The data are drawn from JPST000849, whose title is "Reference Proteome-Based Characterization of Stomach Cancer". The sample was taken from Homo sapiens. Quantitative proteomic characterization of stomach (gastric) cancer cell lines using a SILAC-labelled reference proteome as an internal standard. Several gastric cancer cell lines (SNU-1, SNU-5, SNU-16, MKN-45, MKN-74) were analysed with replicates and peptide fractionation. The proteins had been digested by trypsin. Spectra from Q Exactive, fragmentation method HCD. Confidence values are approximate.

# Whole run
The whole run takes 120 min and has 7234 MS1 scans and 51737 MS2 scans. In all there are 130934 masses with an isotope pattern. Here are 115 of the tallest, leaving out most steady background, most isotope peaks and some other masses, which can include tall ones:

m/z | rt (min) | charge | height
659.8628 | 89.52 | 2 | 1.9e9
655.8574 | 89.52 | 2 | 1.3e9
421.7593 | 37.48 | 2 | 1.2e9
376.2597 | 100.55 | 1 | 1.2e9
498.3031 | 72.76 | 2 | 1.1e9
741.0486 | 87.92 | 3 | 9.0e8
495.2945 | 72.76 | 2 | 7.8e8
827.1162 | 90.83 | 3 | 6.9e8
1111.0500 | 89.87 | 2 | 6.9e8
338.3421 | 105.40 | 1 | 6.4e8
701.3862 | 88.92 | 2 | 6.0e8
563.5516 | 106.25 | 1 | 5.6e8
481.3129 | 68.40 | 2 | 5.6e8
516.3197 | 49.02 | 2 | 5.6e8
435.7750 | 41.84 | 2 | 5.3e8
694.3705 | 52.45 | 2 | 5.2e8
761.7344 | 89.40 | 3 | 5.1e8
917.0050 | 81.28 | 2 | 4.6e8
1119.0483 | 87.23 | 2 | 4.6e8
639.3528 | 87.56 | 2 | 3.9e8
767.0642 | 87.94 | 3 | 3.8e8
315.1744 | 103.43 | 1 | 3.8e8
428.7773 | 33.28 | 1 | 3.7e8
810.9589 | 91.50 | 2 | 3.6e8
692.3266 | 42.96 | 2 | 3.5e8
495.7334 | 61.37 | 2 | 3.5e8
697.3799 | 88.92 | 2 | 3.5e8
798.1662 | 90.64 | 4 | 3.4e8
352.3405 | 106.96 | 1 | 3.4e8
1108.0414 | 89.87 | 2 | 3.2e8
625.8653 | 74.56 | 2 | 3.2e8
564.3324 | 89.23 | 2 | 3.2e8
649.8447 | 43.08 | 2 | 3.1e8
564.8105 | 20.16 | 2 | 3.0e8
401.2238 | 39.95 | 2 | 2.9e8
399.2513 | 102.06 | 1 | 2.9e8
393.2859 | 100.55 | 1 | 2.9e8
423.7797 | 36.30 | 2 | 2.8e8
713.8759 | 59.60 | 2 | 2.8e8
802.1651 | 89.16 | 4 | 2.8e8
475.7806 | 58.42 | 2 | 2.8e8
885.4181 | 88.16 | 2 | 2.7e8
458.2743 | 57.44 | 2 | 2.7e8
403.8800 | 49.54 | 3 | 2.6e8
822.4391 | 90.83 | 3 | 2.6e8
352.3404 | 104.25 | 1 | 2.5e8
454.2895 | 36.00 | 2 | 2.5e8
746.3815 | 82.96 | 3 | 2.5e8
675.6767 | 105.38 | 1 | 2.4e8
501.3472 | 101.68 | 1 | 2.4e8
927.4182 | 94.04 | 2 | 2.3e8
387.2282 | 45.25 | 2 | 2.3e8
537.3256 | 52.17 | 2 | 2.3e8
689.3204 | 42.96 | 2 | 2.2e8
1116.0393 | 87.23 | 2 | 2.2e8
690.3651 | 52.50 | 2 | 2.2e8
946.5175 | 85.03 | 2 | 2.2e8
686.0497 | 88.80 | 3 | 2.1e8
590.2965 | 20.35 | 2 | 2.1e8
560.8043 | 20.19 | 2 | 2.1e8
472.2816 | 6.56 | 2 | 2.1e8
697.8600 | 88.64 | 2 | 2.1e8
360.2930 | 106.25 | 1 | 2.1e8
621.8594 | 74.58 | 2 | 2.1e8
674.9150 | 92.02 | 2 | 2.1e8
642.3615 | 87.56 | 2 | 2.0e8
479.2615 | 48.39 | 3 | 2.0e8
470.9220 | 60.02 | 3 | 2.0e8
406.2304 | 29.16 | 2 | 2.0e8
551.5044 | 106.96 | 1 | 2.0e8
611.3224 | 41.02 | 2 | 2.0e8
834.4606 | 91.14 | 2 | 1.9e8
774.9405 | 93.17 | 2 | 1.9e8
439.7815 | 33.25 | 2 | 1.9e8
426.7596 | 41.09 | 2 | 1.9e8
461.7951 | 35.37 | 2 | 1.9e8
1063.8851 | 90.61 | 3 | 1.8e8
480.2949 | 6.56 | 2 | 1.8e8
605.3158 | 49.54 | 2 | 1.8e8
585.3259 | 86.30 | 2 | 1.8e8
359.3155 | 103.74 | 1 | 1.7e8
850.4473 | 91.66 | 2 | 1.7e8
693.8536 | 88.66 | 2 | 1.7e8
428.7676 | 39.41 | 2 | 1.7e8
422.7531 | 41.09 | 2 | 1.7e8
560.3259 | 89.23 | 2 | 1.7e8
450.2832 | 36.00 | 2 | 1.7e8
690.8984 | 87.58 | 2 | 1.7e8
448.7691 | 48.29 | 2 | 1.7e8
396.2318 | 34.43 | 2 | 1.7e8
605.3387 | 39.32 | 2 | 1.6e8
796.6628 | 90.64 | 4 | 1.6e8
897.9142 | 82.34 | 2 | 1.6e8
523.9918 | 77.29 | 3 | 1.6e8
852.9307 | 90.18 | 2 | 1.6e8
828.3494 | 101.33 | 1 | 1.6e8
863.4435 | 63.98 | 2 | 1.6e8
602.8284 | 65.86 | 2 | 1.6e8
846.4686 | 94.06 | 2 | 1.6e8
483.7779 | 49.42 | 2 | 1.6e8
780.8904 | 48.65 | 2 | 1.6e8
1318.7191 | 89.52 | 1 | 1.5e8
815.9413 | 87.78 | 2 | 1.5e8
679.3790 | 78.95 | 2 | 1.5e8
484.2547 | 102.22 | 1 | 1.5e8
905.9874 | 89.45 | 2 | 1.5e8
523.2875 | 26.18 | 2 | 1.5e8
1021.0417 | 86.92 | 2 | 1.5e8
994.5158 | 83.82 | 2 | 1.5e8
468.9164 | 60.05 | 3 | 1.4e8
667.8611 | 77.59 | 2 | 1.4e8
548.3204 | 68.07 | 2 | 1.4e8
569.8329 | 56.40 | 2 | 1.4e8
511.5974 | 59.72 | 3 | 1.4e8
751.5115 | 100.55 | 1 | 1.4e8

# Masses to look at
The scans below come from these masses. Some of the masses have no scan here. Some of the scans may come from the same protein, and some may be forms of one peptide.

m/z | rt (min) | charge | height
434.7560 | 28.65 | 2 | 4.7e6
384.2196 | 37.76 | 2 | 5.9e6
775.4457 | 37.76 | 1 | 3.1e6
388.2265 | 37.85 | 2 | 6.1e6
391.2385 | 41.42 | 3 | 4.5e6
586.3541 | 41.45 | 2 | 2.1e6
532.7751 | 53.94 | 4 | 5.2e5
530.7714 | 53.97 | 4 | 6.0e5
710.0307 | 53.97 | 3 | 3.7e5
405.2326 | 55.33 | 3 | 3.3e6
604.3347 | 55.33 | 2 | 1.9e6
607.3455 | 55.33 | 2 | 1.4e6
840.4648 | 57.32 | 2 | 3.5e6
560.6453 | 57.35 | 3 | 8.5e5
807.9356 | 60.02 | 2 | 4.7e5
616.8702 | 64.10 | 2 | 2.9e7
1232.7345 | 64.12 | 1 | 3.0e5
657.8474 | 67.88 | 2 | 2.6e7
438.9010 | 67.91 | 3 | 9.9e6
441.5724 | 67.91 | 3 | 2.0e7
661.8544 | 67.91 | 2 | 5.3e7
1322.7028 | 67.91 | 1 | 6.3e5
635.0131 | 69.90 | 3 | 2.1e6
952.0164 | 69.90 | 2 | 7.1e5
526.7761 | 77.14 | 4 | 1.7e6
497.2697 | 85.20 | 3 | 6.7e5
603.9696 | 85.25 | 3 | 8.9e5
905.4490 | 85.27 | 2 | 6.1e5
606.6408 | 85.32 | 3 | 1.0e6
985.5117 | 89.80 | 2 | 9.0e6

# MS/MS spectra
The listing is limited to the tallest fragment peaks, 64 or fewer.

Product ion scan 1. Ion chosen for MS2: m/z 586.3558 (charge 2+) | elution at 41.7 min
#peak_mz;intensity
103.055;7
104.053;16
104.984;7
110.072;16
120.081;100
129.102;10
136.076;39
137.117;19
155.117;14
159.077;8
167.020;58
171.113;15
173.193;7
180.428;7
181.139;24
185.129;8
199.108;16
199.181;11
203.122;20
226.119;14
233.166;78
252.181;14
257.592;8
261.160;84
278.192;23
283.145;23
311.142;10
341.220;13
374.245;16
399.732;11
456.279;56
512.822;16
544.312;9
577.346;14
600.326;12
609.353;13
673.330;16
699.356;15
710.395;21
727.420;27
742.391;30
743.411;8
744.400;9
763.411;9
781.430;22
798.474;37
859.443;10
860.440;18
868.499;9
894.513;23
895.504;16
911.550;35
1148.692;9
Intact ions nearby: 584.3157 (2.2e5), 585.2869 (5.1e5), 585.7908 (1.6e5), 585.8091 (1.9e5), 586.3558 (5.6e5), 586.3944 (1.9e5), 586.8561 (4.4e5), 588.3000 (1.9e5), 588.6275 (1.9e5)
Candidate: FLIATGER(+6)PR(+6)
Confidence in the match: confident
Fragment matches: 120.081 is imm F; 159.077 is TG internal; 181.139 is y1; 185.129 is IA internal; 233.166 is a2; 261.160 is b2; 278.192 is y2; 374.245 is b3; 399.732 is y7^2; 456.279 is y8^2; 512.822 is y9^2; 577.346 is precursor-H2O^2; 609.353 is y5-NH3; 710.395 is y6-NH3; 727.420 is y6; 781.430 is y7-NH3; 798.474 is y7; 894.513 is b8; 911.550 is y8

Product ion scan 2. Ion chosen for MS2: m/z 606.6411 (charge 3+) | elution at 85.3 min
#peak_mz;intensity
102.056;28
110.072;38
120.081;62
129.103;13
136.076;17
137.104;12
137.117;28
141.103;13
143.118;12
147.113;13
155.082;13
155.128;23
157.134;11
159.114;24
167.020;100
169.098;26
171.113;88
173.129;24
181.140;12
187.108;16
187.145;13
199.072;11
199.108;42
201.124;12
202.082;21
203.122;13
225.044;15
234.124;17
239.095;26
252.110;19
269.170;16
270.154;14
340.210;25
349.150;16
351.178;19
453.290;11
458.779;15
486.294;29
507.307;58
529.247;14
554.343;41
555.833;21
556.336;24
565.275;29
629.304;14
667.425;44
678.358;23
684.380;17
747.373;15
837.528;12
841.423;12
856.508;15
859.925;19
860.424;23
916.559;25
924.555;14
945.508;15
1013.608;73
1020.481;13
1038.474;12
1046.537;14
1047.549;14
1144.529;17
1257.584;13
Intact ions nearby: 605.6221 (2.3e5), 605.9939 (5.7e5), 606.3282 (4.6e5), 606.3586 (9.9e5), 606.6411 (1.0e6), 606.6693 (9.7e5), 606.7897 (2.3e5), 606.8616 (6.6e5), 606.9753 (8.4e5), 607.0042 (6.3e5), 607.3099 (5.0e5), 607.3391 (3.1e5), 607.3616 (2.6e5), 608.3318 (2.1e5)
Candidate: VSNFLLSHEYLNMDK(+8)
Confidence in the match: likely
Fragment matches: 102.056 is imm E; 110.072 is imm H; 120.081 is imm F; 136.076 is imm Y; 137.117 is y1-H2O; 155.128 is y1; 159.114 is a2; 169.098 is b2-H2O; 187.108 is b2; 270.154 is y2; 529.247 is y8^2; 629.304 is y10^2; 859.925 is y14^2; 860.424 is y14^2 iso1; 1144.529 is y9; 1257.584 is y10

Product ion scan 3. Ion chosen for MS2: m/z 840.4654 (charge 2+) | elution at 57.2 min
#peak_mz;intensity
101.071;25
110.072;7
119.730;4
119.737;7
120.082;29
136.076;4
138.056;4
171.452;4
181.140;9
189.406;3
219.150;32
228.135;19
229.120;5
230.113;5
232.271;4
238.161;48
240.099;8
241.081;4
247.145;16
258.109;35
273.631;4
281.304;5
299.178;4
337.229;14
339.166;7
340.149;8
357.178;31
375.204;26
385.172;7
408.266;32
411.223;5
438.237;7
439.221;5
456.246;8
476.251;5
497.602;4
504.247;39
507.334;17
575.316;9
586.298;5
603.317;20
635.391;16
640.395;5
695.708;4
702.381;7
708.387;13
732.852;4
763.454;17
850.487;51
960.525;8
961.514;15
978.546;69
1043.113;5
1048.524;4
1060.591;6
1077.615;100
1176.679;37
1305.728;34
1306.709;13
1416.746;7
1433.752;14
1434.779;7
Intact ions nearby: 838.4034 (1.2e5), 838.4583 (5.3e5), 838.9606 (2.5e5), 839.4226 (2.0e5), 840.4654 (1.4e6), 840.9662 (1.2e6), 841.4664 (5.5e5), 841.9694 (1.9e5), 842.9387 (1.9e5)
Candidate: FVQEVVQSQQVAVGR(+6)
Confidence in the match: confident
Fragment matches: 101.071 is imm Q; 120.082 is imm F; 181.140 is y1; 219.150 is a2; 228.135 is VQ internal; 229.120 is EV internal; 230.113 is QE-CO internal; 238.161 is y2; 240.099 is QE-H2O internal; 247.145 is b2; 258.109 is QE internal; 337.229 is y3; 339.166 is VQE-H2O internal; 357.178 is VQE internal; 375.204 is b3; 408.266 is y4; 456.246 is VQEV internal; 476.251 is a4; 504.247 is b4; 507.334 is y5; 575.316 is a5; 603.317 is b5; 635.391 is y6; 702.381 is b6; 708.387 is y13-H2O^2; 763.454 is y7; 850.487 is y8; 960.525 is y9-H2O; 961.514 is y9-NH3; 978.546 is y9; 1060.591 is y10-NH3; 1077.615 is y10; 1176.679 is y11; 1305.728 is y12; 1416.746 is y13-NH3

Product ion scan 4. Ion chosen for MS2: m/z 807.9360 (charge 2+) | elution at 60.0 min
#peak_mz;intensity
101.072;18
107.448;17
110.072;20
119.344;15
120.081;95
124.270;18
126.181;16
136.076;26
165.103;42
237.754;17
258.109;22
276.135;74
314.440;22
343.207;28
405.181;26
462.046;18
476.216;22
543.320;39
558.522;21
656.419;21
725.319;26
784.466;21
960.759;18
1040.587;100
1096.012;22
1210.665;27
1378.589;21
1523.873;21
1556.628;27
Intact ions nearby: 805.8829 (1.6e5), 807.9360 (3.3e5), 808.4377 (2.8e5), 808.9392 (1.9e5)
Candidate: FQEAVGQAGAISITSK(+8)
Confidence in the match: confident
Fragment matches: 101.072 is imm Q; 120.081 is imm F; 258.109 is QE internal; 276.135 is b2; 343.207 is y3; 405.181 is b3; 476.216 is b4; 543.320 is y5; 656.419 is y6; 784.466 is y8; 1040.587 is y11

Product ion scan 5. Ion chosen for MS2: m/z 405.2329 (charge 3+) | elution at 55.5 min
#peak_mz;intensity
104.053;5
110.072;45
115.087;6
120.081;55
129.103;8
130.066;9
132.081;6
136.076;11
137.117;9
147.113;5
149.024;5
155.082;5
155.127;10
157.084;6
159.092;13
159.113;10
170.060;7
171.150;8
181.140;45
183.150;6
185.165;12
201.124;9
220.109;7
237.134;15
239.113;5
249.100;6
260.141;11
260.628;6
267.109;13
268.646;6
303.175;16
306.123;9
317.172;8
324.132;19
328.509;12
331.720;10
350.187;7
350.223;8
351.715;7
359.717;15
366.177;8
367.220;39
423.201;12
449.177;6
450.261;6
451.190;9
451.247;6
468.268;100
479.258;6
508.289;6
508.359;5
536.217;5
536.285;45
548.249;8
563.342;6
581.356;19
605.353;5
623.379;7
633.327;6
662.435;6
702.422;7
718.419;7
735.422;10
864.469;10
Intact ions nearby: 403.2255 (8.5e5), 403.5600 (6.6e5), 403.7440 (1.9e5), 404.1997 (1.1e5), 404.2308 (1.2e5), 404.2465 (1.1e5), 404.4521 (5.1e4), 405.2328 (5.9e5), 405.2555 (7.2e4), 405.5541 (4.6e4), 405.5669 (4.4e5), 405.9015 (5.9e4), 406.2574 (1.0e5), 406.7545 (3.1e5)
Candidate: LVHEGPLTWR(+6)
Confidence in the match: confident
Fragment matches: 110.072 is imm H; 155.082 is GP internal; 159.092 is imm W; 181.140 is y1; 185.165 is a2; 237.134 is VH internal; 239.113 is HE-CO internal; 249.100 is HE-H2O internal; 267.109 is HE internal; 268.646 is b5^2; 306.123 is HEG-H2O internal; 317.172 is b6^2; 324.132 is HEG internal; 350.223 is b3; 366.177 is VHE internal; 367.220 is y2; 423.201 is VHEG internal; 450.261 is y3-H2O; 468.268 is y3; 479.258 is b4; 508.289 is a5; 536.285 is b5; 563.342 is y4-H2O; 581.356 is y4; 735.422 is y6; 864.469 is y7

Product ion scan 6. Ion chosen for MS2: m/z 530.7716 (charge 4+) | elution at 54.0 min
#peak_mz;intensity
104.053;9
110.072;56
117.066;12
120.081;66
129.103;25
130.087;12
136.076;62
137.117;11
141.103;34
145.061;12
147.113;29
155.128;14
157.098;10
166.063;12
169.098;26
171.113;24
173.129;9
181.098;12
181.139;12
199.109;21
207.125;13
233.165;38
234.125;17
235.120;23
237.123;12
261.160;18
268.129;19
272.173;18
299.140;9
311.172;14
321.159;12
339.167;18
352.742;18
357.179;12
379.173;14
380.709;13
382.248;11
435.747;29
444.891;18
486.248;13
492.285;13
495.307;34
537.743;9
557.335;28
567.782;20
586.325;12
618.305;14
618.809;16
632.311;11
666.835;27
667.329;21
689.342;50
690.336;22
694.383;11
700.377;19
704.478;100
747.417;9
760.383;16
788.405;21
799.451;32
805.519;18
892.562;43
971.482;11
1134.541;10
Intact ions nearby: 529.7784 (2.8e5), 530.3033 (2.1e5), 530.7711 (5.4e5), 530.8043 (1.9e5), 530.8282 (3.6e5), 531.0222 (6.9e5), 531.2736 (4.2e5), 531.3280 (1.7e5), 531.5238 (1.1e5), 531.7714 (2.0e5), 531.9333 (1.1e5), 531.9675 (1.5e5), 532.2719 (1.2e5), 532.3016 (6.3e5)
Candidate: GSPHPGVGVPTYYNHPEALK
Confidence in the match: confident
Fragment matches: 110.072 is imm H; 117.066 is a2; 129.103 is y1-H2O; 130.087 is y1-NH3; 136.076 is imm Y; 145.061 is b2; 147.113 is y1; 311.172 is PGVG internal; 379.173 is b4; 444.891 is y11^3; 486.248 is y8^2; 557.335 is y5; 567.782 is y9^2; 618.305 is y10^2; 618.809 is y10^2 iso1; 632.311 is b7; 666.835 is y11^2; 689.342 is b8; 694.383 is y6; 788.405 is b9; 971.482 is y8; 1134.541 is y9

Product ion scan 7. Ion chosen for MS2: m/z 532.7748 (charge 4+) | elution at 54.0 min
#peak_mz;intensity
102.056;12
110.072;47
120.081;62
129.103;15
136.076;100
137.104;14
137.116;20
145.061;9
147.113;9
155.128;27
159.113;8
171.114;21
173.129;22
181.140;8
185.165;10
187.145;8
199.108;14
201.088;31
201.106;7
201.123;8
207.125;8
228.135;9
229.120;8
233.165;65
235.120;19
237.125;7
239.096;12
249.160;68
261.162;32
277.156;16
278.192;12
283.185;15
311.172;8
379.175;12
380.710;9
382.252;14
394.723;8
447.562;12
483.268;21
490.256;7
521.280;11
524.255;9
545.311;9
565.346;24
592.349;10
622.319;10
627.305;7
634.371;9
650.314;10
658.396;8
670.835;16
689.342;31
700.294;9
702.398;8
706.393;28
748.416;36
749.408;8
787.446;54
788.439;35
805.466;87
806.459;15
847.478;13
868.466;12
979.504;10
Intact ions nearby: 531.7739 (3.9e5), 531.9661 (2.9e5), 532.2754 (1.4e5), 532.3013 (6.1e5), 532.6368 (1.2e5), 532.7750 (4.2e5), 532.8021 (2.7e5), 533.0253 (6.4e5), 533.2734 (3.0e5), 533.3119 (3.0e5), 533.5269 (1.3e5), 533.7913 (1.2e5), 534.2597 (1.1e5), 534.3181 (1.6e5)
Against scan 6, the neutral mass is about 8.01 Da heavier. Recurring here: scan 6's b2, b4 and b8. Moved by the same mass, divided by the ion's charge: that scan's y1 to 155.128, y5 to 565.346, y6 to 702.398, y8 to 979.504, y8^2 to 490.256.
Candidate: GSPHPGVGVPTYYNHPEALK(+8)
Confidence in the match: probable
Fragment matches: 102.056 is imm E; 110.072 is imm H; 136.076 is imm Y; 137.116 is y1-H2O; 145.061 is b2; 155.128 is y1; 311.172 is PGVG internal; 379.175 is b4; 447.562 is y11^3; 490.256 is y8^2; 565.346 is y5; 622.319 is y10^2; 670.835 is y11^2; 689.342 is b8; 702.398 is y6; 979.504 is y8

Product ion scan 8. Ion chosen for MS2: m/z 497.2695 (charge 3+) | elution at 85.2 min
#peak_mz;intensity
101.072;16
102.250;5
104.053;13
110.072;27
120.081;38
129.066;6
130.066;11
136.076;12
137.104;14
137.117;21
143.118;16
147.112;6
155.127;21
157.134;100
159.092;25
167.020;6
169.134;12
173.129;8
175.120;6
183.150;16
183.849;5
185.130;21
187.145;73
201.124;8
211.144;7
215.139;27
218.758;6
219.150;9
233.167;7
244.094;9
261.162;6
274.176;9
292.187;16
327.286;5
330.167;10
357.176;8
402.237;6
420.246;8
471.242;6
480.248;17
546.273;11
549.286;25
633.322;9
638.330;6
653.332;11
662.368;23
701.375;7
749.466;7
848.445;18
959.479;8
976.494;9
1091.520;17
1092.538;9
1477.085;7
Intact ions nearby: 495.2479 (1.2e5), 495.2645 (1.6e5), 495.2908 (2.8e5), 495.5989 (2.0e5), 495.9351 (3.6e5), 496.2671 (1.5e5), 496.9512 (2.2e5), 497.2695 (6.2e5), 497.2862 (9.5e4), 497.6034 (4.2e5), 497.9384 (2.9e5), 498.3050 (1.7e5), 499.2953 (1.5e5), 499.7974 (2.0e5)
Candidate: ALTLDQWLEQHK(+8)
Confidence in the match: confident
Fragment matches: 101.072 is imm Q; 110.072 is imm H; 137.117 is y1-H2O; 155.127 is y1; 157.134 is a2; 159.092 is imm W; 185.130 is b2; 187.145 is LT-CO internal; 215.139 is LT internal; 244.094 is DQ internal; 274.176 is y2-H2O; 292.187 is y2; 330.167 is TLD internal; 357.176 is LDQ internal; 420.246 is y3; 480.248 is y7-NH3^2; 546.273 is y8^2; 549.286 is y4; 653.332 is y10^2; 662.368 is y5; 701.375 is y11-NH3^2; 848.445 is y6; 959.479 is y7-NH3; 976.494 is y7; 1091.520 is y8

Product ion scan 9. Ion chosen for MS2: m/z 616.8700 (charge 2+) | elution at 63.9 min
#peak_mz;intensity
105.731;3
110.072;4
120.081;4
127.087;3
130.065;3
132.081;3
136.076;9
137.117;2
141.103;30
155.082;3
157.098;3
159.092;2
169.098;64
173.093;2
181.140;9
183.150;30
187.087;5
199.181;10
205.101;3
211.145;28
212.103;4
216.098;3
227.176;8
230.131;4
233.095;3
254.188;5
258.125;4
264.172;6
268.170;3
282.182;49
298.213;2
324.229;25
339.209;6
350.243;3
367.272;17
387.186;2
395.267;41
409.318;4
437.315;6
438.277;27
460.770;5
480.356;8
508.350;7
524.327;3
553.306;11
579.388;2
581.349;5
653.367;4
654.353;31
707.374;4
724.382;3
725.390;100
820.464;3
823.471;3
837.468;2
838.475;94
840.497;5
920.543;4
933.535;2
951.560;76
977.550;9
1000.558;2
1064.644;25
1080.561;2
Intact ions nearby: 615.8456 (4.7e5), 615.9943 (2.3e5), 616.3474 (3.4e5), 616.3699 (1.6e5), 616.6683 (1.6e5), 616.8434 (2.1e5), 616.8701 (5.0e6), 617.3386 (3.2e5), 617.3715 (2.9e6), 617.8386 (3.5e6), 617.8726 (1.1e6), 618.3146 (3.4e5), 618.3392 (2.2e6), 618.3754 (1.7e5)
Candidate: APILIATDVASR(+6)
Confidence in the match: confident
Fragment matches: 141.103 is a2; 155.082 is AT-H2O internal; 169.098 is b2; 173.093 is AT internal; 181.140 is y1; 183.150 is PI-CO internal; 199.181 is IL-CO internal; 211.145 is PI internal; 227.176 is IL internal; 254.188 is a3; 264.172 is b3-H2O; 268.170 is y2; 282.182 is b3; 298.213 is LIA internal; 324.229 is PIL internal; 339.209 is y3; 367.272 is a4; 387.186 is ATDV internal; 395.267 is b4; 437.315 is PILI internal; 438.277 is y4; 480.356 is a5; 508.350 is b5; 553.306 is y5; 579.388 is b6; 581.349 is y11^2; 654.353 is y6; 707.374 is y7-H2O; 725.390 is y7; 820.464 is y8-H2O; 838.475 is y8; 951.560 is y9; 1064.644 is y10

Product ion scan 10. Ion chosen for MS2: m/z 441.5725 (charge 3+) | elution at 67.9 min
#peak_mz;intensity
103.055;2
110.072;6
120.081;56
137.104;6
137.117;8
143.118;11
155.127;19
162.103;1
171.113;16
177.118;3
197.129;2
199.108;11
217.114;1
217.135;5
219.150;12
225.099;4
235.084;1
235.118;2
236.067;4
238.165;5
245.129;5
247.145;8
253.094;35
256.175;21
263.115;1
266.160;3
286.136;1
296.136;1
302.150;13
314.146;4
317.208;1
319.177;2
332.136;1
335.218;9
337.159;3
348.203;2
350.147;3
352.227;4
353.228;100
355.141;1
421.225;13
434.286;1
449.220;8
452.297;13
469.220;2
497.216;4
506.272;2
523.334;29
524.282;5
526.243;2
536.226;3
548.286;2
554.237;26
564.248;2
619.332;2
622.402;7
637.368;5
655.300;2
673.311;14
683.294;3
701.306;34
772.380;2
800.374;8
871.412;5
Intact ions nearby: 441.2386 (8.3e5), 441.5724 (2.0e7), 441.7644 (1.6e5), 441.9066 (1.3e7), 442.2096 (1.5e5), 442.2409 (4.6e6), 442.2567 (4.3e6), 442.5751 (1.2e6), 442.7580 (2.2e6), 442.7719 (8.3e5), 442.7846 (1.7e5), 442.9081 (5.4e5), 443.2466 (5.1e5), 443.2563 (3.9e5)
Candidate: DHPFGFVAVPTK(+8)
Confidence in the match: confident
Fragment matches: 110.072 is imm H; 120.081 is imm F; 137.117 is y1-H2O; 143.118 is VA-CO internal; 155.127 is y1; 171.113 is VA internal; 177.118 is y3^2; 197.129 is VP internal; 199.108 is PT internal; 217.135 is PF-CO internal; 219.150 is FV-CO internal; 225.099 is a2; 235.084 is b2-H2O; 235.118 is HP internal; 238.165 is y2-H2O; 245.129 is PF internal; 247.145 is FV internal; 253.094 is b2; 256.175 is y2; 302.150 is PFG internal; 332.136 is b3-H2O; 335.218 is y3-H2O; 350.147 is b3; 353.228 is y3; 434.286 is y4-H2O; 449.220 is PFGF internal; 452.297 is y4; 469.220 is a4; 497.216 is b4; 523.334 is y5; 526.243 is a5; 536.226 is b5-H2O; 548.286 is PFGFV internal; 554.237 is b5; 622.402 is y6; 673.311 is a6; 683.294 is b6-H2O; 701.306 is b6; 772.380 is a7; 800.374 is b7; 871.412 is b8

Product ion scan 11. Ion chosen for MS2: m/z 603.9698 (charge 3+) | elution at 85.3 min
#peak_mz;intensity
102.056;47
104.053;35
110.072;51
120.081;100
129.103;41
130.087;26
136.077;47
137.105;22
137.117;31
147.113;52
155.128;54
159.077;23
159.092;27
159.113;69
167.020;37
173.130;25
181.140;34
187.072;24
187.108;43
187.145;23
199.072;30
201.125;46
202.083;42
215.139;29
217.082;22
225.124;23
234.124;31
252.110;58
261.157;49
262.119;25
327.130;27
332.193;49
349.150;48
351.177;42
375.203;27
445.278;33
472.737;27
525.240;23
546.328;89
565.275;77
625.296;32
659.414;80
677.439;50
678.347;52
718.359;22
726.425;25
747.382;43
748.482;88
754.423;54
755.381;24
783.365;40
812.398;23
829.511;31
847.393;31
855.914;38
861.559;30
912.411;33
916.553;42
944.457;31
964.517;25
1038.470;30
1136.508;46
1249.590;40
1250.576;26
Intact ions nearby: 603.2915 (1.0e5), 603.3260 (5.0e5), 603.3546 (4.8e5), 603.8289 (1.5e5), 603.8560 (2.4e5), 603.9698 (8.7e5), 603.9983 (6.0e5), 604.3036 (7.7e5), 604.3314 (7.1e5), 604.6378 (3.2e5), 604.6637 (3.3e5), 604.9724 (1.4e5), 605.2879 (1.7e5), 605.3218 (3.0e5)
Candidate: VSNFLLSHEYLNMDK
Confidence in the match: confident
Fragment matches: 102.056 is imm E; 104.053 is imm M; 110.072 is imm H; 120.081 is imm F; 129.103 is y1-H2O; 130.087 is y1-NH3; 136.077 is imm Y; 147.113 is y1; 159.113 is a2; 187.108 is b2; 349.150 is SNF internal; 375.203 is NFL internal; 525.240 is y8^2; 625.296 is y10^2; 755.381 is y12^2; 783.365 is y6; 812.398 is y13^2; 847.393 is y14-NH3^2; 855.914 is y14^2; 912.411 is y7; 1136.508 is y9; 1249.590 is y10
Probable co-eluting peptide: NHVVDISESGLITIAGGK/3 at m/z 604.00, with 252.110 is b2; 261.157 is y3; 332.193 is y4; 351.177 is b3; 445.278 is y5; 546.328 is y6; 565.275 is b5; 659.414 is y7; 829.511 is y9; 916.553 is y10

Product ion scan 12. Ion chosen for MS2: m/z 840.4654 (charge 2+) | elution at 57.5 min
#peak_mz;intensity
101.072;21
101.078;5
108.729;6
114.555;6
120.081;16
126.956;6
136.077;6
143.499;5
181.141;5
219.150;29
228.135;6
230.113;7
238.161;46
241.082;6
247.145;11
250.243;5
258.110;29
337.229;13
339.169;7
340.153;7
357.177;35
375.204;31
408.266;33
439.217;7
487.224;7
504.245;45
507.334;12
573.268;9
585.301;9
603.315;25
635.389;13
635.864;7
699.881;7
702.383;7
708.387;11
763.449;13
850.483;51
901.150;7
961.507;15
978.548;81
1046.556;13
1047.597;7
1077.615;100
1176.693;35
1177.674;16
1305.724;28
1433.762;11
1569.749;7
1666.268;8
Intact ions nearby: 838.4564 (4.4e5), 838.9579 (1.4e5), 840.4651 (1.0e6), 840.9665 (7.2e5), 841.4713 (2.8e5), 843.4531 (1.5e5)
The same precursor as scan 3 and at about the same time. Recurring here: scan 3's y5, y6, y7, y8, y9, y10, y11 and y12.
Candidate: FVQEVVQSQQVAVGR(+6)
Confidence in the match: confident
Fragment matches: 101.072 is imm Q; 120.081 is imm F; 181.141 is y1; 219.150 is a2; 228.135 is VQ internal; 230.113 is QE-CO internal; 238.161 is y2; 247.145 is b2; 258.110 is QE internal; 337.229 is y3; 339.169 is VQE-H2O internal; 357.177 is VQE internal; 375.204 is b3; 408.266 is y4; 487.224 is b4-NH3; 504.245 is b4; 507.334 is y5; 585.301 is b5-H2O; 603.315 is b5; 635.389 is y6; 702.383 is b6; 708.387 is y13-H2O^2; 763.449 is y7; 850.483 is y8; 961.507 is y9-NH3; 978.548 is y9; 1077.615 is y10; 1176.693 is y11; 1305.724 is y12

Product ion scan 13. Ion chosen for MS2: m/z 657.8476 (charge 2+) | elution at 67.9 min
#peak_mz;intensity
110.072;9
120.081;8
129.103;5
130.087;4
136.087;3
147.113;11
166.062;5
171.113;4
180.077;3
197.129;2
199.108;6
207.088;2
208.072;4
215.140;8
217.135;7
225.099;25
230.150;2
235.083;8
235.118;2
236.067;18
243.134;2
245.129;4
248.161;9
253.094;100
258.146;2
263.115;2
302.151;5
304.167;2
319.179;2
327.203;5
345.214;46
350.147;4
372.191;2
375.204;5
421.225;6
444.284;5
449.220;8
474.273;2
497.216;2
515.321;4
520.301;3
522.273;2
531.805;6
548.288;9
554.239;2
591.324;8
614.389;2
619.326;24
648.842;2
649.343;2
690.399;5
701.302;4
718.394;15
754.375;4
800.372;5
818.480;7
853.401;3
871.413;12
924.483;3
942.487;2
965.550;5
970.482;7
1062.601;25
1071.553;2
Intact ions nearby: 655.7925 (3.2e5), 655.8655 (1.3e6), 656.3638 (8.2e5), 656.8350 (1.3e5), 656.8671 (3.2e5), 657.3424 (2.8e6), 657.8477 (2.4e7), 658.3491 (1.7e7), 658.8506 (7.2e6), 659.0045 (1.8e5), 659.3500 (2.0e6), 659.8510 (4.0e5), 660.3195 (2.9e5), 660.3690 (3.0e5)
Against scan 10, this peptide measures about 8.02 Da lighter. Shared peaks include that scan's b2, b3, b4, b5, b6, b7 and b8. Shifted by that mass: that scan's y1 to 147.113, y2 to 248.161, y3 to 345.214, y4 to 444.284, y5 to 515.321.
Candidate: DHPFGFVAVPTK
Confidence in the match: confident
Fragment matches: 110.072 is imm H; 120.081 is imm F; 129.103 is y1-H2O; 130.087 is y1-NH3; 147.113 is y1; 171.113 is VA internal; 197.129 is VP internal; 199.108 is PT internal; 217.135 is PF-CO internal; 225.099 is a2; 230.150 is y2-H2O; 235.083 is b2-H2O; 235.118 is HP internal; 245.129 is PF internal; 248.161 is y2; 253.094 is b2; 302.151 is PFG internal; 304.167 is GFV internal; 327.203 is y3-H2O; 345.214 is y3; 350.147 is b3; 375.204 is GFVA internal; 444.284 is y4; 449.220 is PFGF internal; 474.273 is y9-H2O^2; 497.216 is b4; 515.321 is y5; 531.805 is y10^2; 548.288 is PFGFV internal; 554.239 is b5; 591.324 is y11-H2O^2; 614.389 is y6; 619.326 is PFGFVA internal; 648.842 is precursor-H2O^2; 649.343 is precursor-H2O^2 iso1; 701.302 is b6; 800.372 is b7; 818.480 is y8; 853.401 is b8-H2O; 871.413 is b8; 942.487 is a9; 965.550 is y9; 970.482 is b9; 1062.601 is y10

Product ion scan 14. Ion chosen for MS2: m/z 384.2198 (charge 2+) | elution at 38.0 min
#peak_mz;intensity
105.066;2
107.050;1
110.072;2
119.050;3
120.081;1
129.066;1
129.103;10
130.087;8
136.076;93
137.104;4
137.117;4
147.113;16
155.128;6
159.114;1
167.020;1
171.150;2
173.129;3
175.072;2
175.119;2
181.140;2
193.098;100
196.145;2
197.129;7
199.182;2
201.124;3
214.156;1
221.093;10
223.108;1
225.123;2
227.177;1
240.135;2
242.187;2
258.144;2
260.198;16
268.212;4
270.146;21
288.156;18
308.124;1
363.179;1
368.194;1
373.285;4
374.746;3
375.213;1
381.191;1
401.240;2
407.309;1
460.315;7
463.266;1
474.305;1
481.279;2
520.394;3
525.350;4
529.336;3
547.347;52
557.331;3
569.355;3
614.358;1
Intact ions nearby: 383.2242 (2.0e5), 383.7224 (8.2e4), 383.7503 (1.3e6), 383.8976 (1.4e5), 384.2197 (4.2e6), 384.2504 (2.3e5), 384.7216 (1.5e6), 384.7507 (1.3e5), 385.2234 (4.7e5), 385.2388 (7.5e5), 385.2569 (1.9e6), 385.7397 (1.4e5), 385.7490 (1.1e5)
Candidate: GYSSLLK
Confidence in the match: confident
Fragment matches: 129.103 is y1-H2O; 130.087 is y1-NH3; 136.076 is imm Y; 147.113 is y1; 173.129 is SL-CO internal; 175.072 is SS internal; 193.098 is a2; 199.182 is LL-CO internal; 201.124 is SL internal; 221.093 is b2; 227.177 is LL internal; 242.187 is y2-H2O; 260.198 is y2; 270.146 is SSL-H2O internal; 288.156 is SSL internal; 308.124 is b3; 373.285 is y3; 375.213 is precursor-H2O^2; 401.240 is SSLL internal; 460.315 is y4; 529.336 is y5-H2O; 547.347 is y5

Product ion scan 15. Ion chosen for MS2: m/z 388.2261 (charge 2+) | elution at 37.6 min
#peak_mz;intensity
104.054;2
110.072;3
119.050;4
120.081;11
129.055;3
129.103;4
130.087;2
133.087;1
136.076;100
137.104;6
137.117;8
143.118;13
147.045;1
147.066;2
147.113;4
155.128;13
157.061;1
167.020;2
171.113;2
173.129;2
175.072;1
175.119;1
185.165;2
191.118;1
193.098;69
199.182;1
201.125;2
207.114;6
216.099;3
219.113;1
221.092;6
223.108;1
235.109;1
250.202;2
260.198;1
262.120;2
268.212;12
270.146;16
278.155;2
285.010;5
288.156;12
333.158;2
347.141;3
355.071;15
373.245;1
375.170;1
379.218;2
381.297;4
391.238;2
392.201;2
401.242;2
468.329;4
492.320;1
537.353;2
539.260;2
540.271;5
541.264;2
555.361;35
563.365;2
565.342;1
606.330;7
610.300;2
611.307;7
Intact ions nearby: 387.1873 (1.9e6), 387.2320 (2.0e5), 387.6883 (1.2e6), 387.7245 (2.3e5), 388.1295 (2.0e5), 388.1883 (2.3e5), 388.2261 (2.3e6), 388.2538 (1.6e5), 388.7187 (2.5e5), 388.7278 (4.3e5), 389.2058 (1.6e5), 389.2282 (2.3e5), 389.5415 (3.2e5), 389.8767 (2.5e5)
Relative to scan 14, this peptide measures about 8.01 Da heavier. The peaks in common include that scan's b2. Moved by the same mass: scan 14's y1 to 155.128, y2 to 268.212, y3 to 381.297, y4 to 468.329, y5 to 555.361.
Candidate: GYSSLLK(+8)
Confidence in the match: confident
Fragment matches: 136.076 is imm Y; 137.117 is y1-H2O; 155.128 is y1; 157.061 is SS-H2O internal; 173.129 is SL-CO internal; 175.072 is SS internal; 193.098 is a2; 201.125 is SL internal; 221.092 is b2; 250.202 is y2-H2O; 268.212 is y2; 270.146 is SSL-H2O internal; 288.156 is SSL internal; 379.218 is precursor-H2O^2; 381.297 is y3; 401.242 is SSLL internal; 468.329 is y4; 537.353 is y5-H2O; 555.361 is y5

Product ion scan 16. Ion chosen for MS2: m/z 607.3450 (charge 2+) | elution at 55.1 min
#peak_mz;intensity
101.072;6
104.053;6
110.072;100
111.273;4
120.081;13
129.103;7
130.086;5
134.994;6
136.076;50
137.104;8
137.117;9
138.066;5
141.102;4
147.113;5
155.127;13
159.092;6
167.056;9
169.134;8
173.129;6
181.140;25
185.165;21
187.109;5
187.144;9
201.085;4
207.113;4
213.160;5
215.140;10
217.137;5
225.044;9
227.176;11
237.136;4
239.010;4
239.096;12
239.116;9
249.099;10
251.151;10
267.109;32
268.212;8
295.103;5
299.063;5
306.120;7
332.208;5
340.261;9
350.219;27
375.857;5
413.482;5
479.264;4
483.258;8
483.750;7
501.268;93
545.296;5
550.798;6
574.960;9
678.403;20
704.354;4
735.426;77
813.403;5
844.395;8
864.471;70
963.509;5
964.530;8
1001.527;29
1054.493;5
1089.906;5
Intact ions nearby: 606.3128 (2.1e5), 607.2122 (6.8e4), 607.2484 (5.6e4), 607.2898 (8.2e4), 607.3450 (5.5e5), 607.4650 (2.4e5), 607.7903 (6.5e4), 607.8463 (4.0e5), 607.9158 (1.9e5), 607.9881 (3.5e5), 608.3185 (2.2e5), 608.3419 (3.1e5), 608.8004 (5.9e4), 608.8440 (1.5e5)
The same neutral mass as scan 5, in a different charge state and at about the same time. Shared peaks include scan 5's b3, b4, y1, y6 and y7.
Candidate: LVHEGPLTWR(+6)
Confidence in the match: confident
Fragment matches: 110.072 is imm H; 159.092 is imm W; 181.140 is y1; 185.165 is a2; 187.144 is LT-CO internal; 213.160 is b2; 215.140 is LT internal; 237.136 is VH internal; 239.116 is HE-CO internal; 249.099 is HE-H2O internal; 267.109 is HE internal; 332.208 is b3-H2O; 350.219 is b3; 479.264 is b4; 501.268 is y8^2; 550.798 is y9^2; 678.403 is y5; 735.426 is y6; 864.471 is y7; 1001.527 is y8

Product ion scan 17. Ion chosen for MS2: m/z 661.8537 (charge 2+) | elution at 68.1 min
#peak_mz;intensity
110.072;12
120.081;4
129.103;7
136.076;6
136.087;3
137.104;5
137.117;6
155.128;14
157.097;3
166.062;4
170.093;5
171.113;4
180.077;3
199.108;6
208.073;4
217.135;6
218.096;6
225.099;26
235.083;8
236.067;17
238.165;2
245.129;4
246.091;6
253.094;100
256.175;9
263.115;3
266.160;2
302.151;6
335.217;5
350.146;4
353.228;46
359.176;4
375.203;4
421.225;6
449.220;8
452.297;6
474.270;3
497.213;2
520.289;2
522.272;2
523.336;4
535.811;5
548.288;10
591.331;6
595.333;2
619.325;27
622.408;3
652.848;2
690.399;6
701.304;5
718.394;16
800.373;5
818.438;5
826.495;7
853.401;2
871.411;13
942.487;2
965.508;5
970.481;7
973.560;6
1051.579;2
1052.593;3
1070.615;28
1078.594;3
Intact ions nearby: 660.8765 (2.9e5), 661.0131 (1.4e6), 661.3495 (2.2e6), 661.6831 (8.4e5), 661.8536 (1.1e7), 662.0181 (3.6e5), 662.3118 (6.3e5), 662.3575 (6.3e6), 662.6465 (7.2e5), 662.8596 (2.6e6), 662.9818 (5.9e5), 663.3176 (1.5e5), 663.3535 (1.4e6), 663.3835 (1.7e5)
Same neutral mass as scan 10, in a different charge state and at about the same time. Recurring here: that scan's b7, b8, y1, y2, y3, y4, y5 and y6.
Candidate: DHPFGFVAVPTK(+8)
Confidence in the match: confident
Fragment matches: 110.072 is imm H; 120.081 is imm F; 137.117 is y1-H2O; 155.128 is y1; 171.113 is VA internal; 199.108 is PT internal; 217.135 is PF-CO internal; 225.099 is a2; 235.083 is b2-H2O; 238.165 is y2-H2O; 245.129 is PF internal; 253.094 is b2; 256.175 is y2; 302.151 is PFG internal; 335.217 is y3-H2O; 350.146 is b3; 353.228 is y3; 375.203 is GFVA internal; 449.220 is PFGF internal; 452.297 is y4; 497.213 is b4; 523.336 is y5; 535.811 is y10^2; 548.288 is PFGFV internal; 595.333 is y11-H2O^2; 619.325 is PFGFVA internal; 622.408 is y6; 652.848 is precursor-H2O^2; 701.304 is b6; 800.373 is b7; 826.495 is y8; 853.401 is b8-H2O; 871.411 is b8; 942.487 is a9; 970.481 is b9; 973.560 is y9; 1070.615 is y10

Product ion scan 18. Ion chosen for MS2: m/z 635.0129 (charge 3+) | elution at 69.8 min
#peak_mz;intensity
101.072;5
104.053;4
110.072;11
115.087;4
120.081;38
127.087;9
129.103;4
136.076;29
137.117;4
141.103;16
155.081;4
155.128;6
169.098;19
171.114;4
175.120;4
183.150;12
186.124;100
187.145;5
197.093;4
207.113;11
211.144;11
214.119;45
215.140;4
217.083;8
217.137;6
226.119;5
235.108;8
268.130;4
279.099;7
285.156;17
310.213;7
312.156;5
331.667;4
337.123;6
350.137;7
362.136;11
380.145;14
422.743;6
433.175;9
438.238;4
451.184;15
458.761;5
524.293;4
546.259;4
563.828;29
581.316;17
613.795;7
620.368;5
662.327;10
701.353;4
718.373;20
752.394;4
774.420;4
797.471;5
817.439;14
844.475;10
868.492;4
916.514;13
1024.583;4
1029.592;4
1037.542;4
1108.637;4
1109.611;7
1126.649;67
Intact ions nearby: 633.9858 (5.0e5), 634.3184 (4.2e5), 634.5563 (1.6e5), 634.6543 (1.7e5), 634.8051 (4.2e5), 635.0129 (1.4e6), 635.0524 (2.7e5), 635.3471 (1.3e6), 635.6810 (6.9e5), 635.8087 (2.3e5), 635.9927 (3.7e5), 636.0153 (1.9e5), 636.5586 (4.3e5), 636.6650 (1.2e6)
Candidate: NVAYDTLPIVVHGNGPTK(+8)
Confidence in the match: confident
Fragment matches: 110.072 is imm H; 127.087 is GP-CO internal; 136.076 is imm Y; 137.117 is y1-H2O; 155.081 is GP internal; 155.128 is y1; 171.114 is VA internal; 183.150 is LP-CO internal; 186.124 is a2; 187.145 is TL-CO internal; 197.093 is b2-NH3; 207.113 is AY-CO internal; 211.144 is LP internal; 214.119 is b2; 215.140 is TL internal; 217.083 is DT internal; 235.108 is AY internal; 268.130 is b3-NH3; 279.099 is YD internal; 285.156 is b3; 310.213 is PIV internal; 350.137 is AYD internal; 362.136 is YDT-H2O internal; 380.145 is YDT internal; 451.184 is AYDT internal; 458.761 is y9^2; 524.293 is y5; 563.828 is y11^2; 581.316 is y6; 620.368 is y12^2; 701.353 is y7-NH3; 718.373 is y7; 817.439 is y8; 916.514 is y9; 1029.592 is y10; 1108.637 is y11-H2O; 1109.611 is y11-NH3; 1126.649 is y11

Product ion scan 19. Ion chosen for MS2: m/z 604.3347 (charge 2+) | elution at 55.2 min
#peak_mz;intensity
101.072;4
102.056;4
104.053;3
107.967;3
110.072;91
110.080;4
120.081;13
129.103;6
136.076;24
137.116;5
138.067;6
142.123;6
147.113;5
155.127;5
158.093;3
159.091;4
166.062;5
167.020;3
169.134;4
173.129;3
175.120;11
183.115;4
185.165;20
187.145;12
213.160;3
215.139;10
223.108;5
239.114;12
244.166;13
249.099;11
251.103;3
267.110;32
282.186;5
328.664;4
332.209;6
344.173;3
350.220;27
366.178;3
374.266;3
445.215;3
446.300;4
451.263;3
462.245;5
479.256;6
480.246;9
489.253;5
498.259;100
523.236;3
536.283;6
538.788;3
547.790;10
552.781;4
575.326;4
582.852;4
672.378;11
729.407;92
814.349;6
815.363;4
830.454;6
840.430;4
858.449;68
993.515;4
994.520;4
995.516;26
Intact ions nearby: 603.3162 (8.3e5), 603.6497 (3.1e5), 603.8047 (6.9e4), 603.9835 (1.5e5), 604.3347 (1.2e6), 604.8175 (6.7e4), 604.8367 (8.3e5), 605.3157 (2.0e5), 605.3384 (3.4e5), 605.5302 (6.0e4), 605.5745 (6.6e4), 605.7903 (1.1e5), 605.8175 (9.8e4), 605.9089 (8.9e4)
Compared with scan 16, the neutral mass is about 6.02 Da lighter. Shared peaks include that scan's b2, b3 and b4. Moved by the same mass: scan 16's y1 to 175.120, y5 to 672.378, y6 to 729.407, y7 to 858.449, y8 to 995.516.
Candidate: LVHEGPLTWR
Confidence in the match: confident
Fragment matches: 102.056 is imm E; 110.072 is imm H; 158.093 is y1-NH3; 159.091 is imm W; 175.120 is y1; 185.165 is a2; 187.145 is LT-CO internal; 213.160 is b2; 215.139 is LT internal; 239.114 is HE-CO internal; 249.099 is HE-H2O internal; 267.110 is HE internal; 332.209 is b3-H2O; 344.173 is y2-NH3; 350.220 is b3; 366.178 is VHE internal; 445.215 is y3-NH3; 462.245 is y3; 479.256 is b4; 489.253 is y8-H2O^2; 498.259 is y8^2; 536.283 is b5; 538.788 is y9-H2O^2; 547.790 is y9^2; 575.326 is y4; 672.378 is y5; 729.407 is y6; 840.430 is y7-H2O; 858.449 is y7; 995.516 is y8

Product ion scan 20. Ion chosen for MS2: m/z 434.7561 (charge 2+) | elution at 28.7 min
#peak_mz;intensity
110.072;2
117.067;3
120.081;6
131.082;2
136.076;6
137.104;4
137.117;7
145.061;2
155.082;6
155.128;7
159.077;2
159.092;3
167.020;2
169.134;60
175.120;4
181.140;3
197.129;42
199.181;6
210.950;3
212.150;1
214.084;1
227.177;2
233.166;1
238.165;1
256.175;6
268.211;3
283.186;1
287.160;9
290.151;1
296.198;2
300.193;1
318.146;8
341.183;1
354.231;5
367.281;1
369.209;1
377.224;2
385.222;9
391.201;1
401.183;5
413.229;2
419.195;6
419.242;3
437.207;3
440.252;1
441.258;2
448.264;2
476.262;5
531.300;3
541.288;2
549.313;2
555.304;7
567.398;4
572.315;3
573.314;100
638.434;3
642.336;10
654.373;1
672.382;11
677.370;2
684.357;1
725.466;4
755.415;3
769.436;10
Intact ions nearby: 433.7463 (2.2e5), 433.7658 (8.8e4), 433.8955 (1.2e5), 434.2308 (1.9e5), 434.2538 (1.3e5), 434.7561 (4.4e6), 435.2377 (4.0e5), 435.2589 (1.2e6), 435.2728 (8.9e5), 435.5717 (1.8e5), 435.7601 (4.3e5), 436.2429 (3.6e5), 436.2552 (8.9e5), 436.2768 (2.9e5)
Candidate: VPVPGYTK(+8)
Confidence in the match: confident
Fragment matches: 136.076 is imm Y; 137.117 is y1-H2O; 155.082 is PG internal; 155.128 is y1; 169.134 is a2; 197.129 is b2; 238.165 is y2-H2O; 256.175 is y2; 287.160 is y5^2; 296.198 is b3; 318.146 is PGY internal; 385.222 is y7^2; 419.195 is PGYT internal; 419.242 is y3; 476.262 is y4; 555.304 is y5-H2O; 573.314 is y5; 654.373 is y6-H2O; 672.382 is y6; 769.436 is y7

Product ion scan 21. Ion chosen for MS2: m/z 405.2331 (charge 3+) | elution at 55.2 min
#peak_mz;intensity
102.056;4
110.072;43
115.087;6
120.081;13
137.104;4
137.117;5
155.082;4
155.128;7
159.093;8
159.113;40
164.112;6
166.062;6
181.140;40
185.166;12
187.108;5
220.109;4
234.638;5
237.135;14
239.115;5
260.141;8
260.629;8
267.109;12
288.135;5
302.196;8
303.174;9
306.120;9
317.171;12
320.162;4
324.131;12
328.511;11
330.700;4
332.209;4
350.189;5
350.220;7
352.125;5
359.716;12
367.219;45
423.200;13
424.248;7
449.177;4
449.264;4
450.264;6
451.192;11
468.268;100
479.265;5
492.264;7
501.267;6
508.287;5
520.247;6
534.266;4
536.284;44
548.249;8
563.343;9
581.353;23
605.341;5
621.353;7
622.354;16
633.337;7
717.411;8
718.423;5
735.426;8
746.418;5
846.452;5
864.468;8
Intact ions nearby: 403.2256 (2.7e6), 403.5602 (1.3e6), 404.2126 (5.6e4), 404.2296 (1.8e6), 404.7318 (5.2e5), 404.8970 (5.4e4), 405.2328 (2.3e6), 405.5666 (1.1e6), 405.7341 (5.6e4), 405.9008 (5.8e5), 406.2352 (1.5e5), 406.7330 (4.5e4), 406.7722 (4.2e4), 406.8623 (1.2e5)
The same precursor as scan 5 and at about the same time. Recurring here: that scan's b5, b6^2, y1, y2, y3, y4, y6 and y7.
Candidate: LVHEGPLTWR(+6)
Confidence in the match: confident
Fragment matches: 102.056 is imm E; 110.072 is imm H; 155.082 is GP internal; 159.093 is imm W; 164.112 is y1-NH3; 181.140 is y1; 185.166 is a2; 234.638 is y3^2; 237.135 is VH internal; 239.115 is HE-CO internal; 260.141 is TW-CO internal; 267.109 is HE internal; 288.135 is TW internal; 306.120 is HEG-H2O internal; 317.171 is b6^2; 324.131 is HEG internal; 330.700 is y5-H2O^2; 332.209 is b3-H2O; 350.189 is y2-NH3; 350.220 is b3; 367.219 is y2; 423.200 is VHEG internal; 468.268 is y3; 479.265 is b4; 492.264 is y8-H2O^2; 501.267 is y8^2; 508.287 is a5; 536.284 is b5; 563.343 is y4-H2O; 581.353 is y4; 605.341 is a6; 633.337 is b6; 717.411 is y6-H2O; 718.423 is a7; 735.426 is y6; 746.418 is b7; 846.452 is y7-H2O; 864.468 is y7

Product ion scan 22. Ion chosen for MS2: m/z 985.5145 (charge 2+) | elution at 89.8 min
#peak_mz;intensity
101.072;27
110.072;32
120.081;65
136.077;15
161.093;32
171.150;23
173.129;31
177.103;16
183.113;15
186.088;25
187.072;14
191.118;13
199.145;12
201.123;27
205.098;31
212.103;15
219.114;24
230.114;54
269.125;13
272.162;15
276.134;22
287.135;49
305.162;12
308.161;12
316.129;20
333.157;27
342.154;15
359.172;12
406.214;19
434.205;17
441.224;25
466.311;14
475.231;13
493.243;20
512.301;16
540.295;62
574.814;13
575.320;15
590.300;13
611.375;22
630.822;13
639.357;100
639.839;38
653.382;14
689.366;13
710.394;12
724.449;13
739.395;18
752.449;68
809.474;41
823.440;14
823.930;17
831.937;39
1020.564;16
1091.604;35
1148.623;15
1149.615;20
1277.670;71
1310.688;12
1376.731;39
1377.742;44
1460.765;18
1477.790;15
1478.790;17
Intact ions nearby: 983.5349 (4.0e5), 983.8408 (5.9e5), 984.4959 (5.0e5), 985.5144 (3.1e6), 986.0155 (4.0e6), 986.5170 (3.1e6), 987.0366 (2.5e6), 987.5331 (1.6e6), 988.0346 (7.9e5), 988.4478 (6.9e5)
Candidate: VVGFHVLGPNAGEVTQGFAA
Confidence in the match: confident
Fragment matches: 101.072 is imm Q; 110.072 is imm H; 120.081 is imm F; 161.093 is y2; 171.150 is a2; 173.129 is VT-CO internal; 177.103 is GF-CO internal; 183.113 is VT-H2O internal; 186.088 is NA internal; 187.072 is GE internal; 191.118 is FA-CO internal; 199.145 is b2; 201.123 is VT internal; 205.098 is GF internal; 212.103 is PN internal; 219.114 is FA internal; 230.114 is TQ internal; 269.125 is GPN internal; 276.134 is GFA internal; 287.135 is TQG internal; 308.161 is y3; 333.157 is QGF internal; 434.205 is TQGF internal; 441.224 is VGFH internal; 493.243 is y5; 512.301 is a5; 540.295 is b5; 574.814 is b12^2; 575.320 is b12^2 iso1; 630.822 is b13-NH3^2; 639.357 is b6; 724.449 is a7; 739.395 is b15^2; 752.449 is b7; 809.474 is b8; 831.937 is b17^2; 1020.564 is b10; 1091.604 is b11; 1148.623 is b12; 1277.670 is b13; 1376.731 is b14; 1377.742 is b14 iso1; 1460.765 is b15-NH3; 1477.790 is b15; 1478.790 is b15 iso1

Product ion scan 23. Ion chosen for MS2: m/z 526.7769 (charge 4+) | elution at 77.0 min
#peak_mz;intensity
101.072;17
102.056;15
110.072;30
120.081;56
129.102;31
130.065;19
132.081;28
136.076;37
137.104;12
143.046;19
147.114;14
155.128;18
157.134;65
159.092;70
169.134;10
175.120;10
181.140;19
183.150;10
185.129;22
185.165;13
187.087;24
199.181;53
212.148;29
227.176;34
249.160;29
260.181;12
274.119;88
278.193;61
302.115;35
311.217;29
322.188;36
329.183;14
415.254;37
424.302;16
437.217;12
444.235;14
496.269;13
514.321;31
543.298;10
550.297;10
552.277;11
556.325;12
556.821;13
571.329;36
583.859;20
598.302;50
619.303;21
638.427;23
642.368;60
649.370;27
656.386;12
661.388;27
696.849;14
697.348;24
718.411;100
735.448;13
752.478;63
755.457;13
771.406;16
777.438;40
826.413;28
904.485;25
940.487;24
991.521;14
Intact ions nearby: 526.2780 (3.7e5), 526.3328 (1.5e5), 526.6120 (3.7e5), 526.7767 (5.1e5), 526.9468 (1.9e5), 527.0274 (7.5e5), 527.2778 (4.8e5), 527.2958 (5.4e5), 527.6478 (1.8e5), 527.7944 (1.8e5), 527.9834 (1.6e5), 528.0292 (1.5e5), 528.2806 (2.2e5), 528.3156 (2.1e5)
Candidate: VPR(+6)PDALDNESWGFVHPR(+6)
Confidence in the match: confident
Fragment matches: 102.056 is imm E; 110.072 is imm H; 120.081 is imm F; 159.092 is imm W; 169.134 is a2; 181.140 is y1; 260.181 is y2-H2O; 278.193 is y2; 415.254 is y3; 437.217 is y15^4; 444.235 is y7-NH3^2; 496.269 is y8^2; 514.321 is y4; 543.298 is PR(+6)PDA internal; 552.277 is y9-NH3^2; 571.329 is b5; 642.368 is b6; 656.386 is PR(+6)PDAL internal; 661.388 is y5; 718.411 is y6; 755.457 is b7; 904.485 is y7; 991.521 is y8

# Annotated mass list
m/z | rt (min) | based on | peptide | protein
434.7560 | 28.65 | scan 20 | VPVPGYTK(+8) | SPRR3
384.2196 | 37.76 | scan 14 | GYSSLLK | DDX5
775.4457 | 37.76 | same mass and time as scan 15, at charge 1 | GYSSLLK(+8) | DDX5
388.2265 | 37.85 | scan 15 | GYSSLLK(+8) | DDX5
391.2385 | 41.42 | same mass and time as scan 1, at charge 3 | FLIATGER(+6)PR(+6) | TXNRD1
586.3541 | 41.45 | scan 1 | FLIATGER(+6)PR(+6) | TXNRD1
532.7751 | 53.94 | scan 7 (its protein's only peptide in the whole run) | GSPHPGVGVPTYYNHPEALK(+8) | MIDEAS (rests on one peptide)
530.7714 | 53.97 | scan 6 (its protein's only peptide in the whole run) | GSPHPGVGVPTYYNHPEALK | MIDEAS (rests on one peptide)
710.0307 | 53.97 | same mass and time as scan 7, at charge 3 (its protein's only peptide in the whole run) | GSPHPGVGVPTYYNHPEALK(+8) | MIDEAS (rests on one peptide)
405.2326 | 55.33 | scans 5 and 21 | LVHEGPLTWR(+6) | ARHGEF1
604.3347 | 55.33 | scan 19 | LVHEGPLTWR | ARHGEF1
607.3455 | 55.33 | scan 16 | LVHEGPLTWR(+6) | ARHGEF1
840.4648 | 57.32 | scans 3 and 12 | FVQEVVQSQQVAVGR(+6) | ARHGEF1
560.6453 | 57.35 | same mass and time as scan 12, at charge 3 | FVQEVVQSQQVAVGR(+6) | ARHGEF1
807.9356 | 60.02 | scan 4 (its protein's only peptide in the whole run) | FQEAVGQAGAISITSK(+8) | PTPN23 (rests on one peptide)
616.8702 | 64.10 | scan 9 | APILIATDVASR(+6) | DDX5 (or a close relative)
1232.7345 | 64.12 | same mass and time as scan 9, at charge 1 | APILIATDVASR(+6) | DDX5 (or a close relative)
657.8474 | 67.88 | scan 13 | DHPFGFVAVPTK | UBE2I
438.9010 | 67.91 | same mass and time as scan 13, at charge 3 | DHPFGFVAVPTK | UBE2I
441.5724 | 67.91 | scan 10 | DHPFGFVAVPTK(+8) | UBE2I
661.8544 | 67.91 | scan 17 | DHPFGFVAVPTK(+8) | UBE2I
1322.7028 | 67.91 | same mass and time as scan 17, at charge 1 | DHPFGFVAVPTK(+8) | UBE2I
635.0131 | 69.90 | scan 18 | NVAYDTLPIVVHGNGPTK(+8) | PLOD3
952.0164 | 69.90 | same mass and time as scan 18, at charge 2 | NVAYDTLPIVVHGNGPTK(+8) | PLOD3
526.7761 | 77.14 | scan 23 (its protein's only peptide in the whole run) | VPR(+6)PDALDNESWGFVHPR(+6) | RETREG3 (rests on one peptide)
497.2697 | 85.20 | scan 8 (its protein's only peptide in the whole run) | ALTLDQWLEQHK(+8) | NMRAL1 (rests on one peptide)
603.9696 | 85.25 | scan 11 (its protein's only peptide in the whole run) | VSNFLLSHEYLNMDK | URB1 (rests on one peptide)
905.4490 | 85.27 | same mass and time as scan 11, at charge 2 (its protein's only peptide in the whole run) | VSNFLLSHEYLNMDK | URB1 (rests on one peptide)
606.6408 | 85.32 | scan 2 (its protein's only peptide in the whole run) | VSNFLLSHEYLNMDK(+8) (uncertain) | URB1, if the peptide is right (rests on one peptide)
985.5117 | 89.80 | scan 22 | VVGFHVLGPNAGEVTQGFAA | TXNRD1

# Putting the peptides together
- Scans 1 and 22: 2 peptides of Thioredoxin reductase 1, cytoplasmic (TXNRD1, Q16881). These scans cover residues 307-316 and 585-604 of its 649 residues.
- Scans 3, 5, 12, 16, 19 and 21: 2 peptides of Rho guanine nucleotide exchange factor 1 (ARHGEF1, Q92888). These scans cover residues 138-152 and 648-657 of its 912 residues.
- Scans 9, 14 and 15: 2 peptides of Probable ATP-dependent RNA helicase DDX5 (DDX5, P17844). These scans cover residues 392-403 and 517-523 of its 614 residues. 1 of the peptides could also come from a close relative.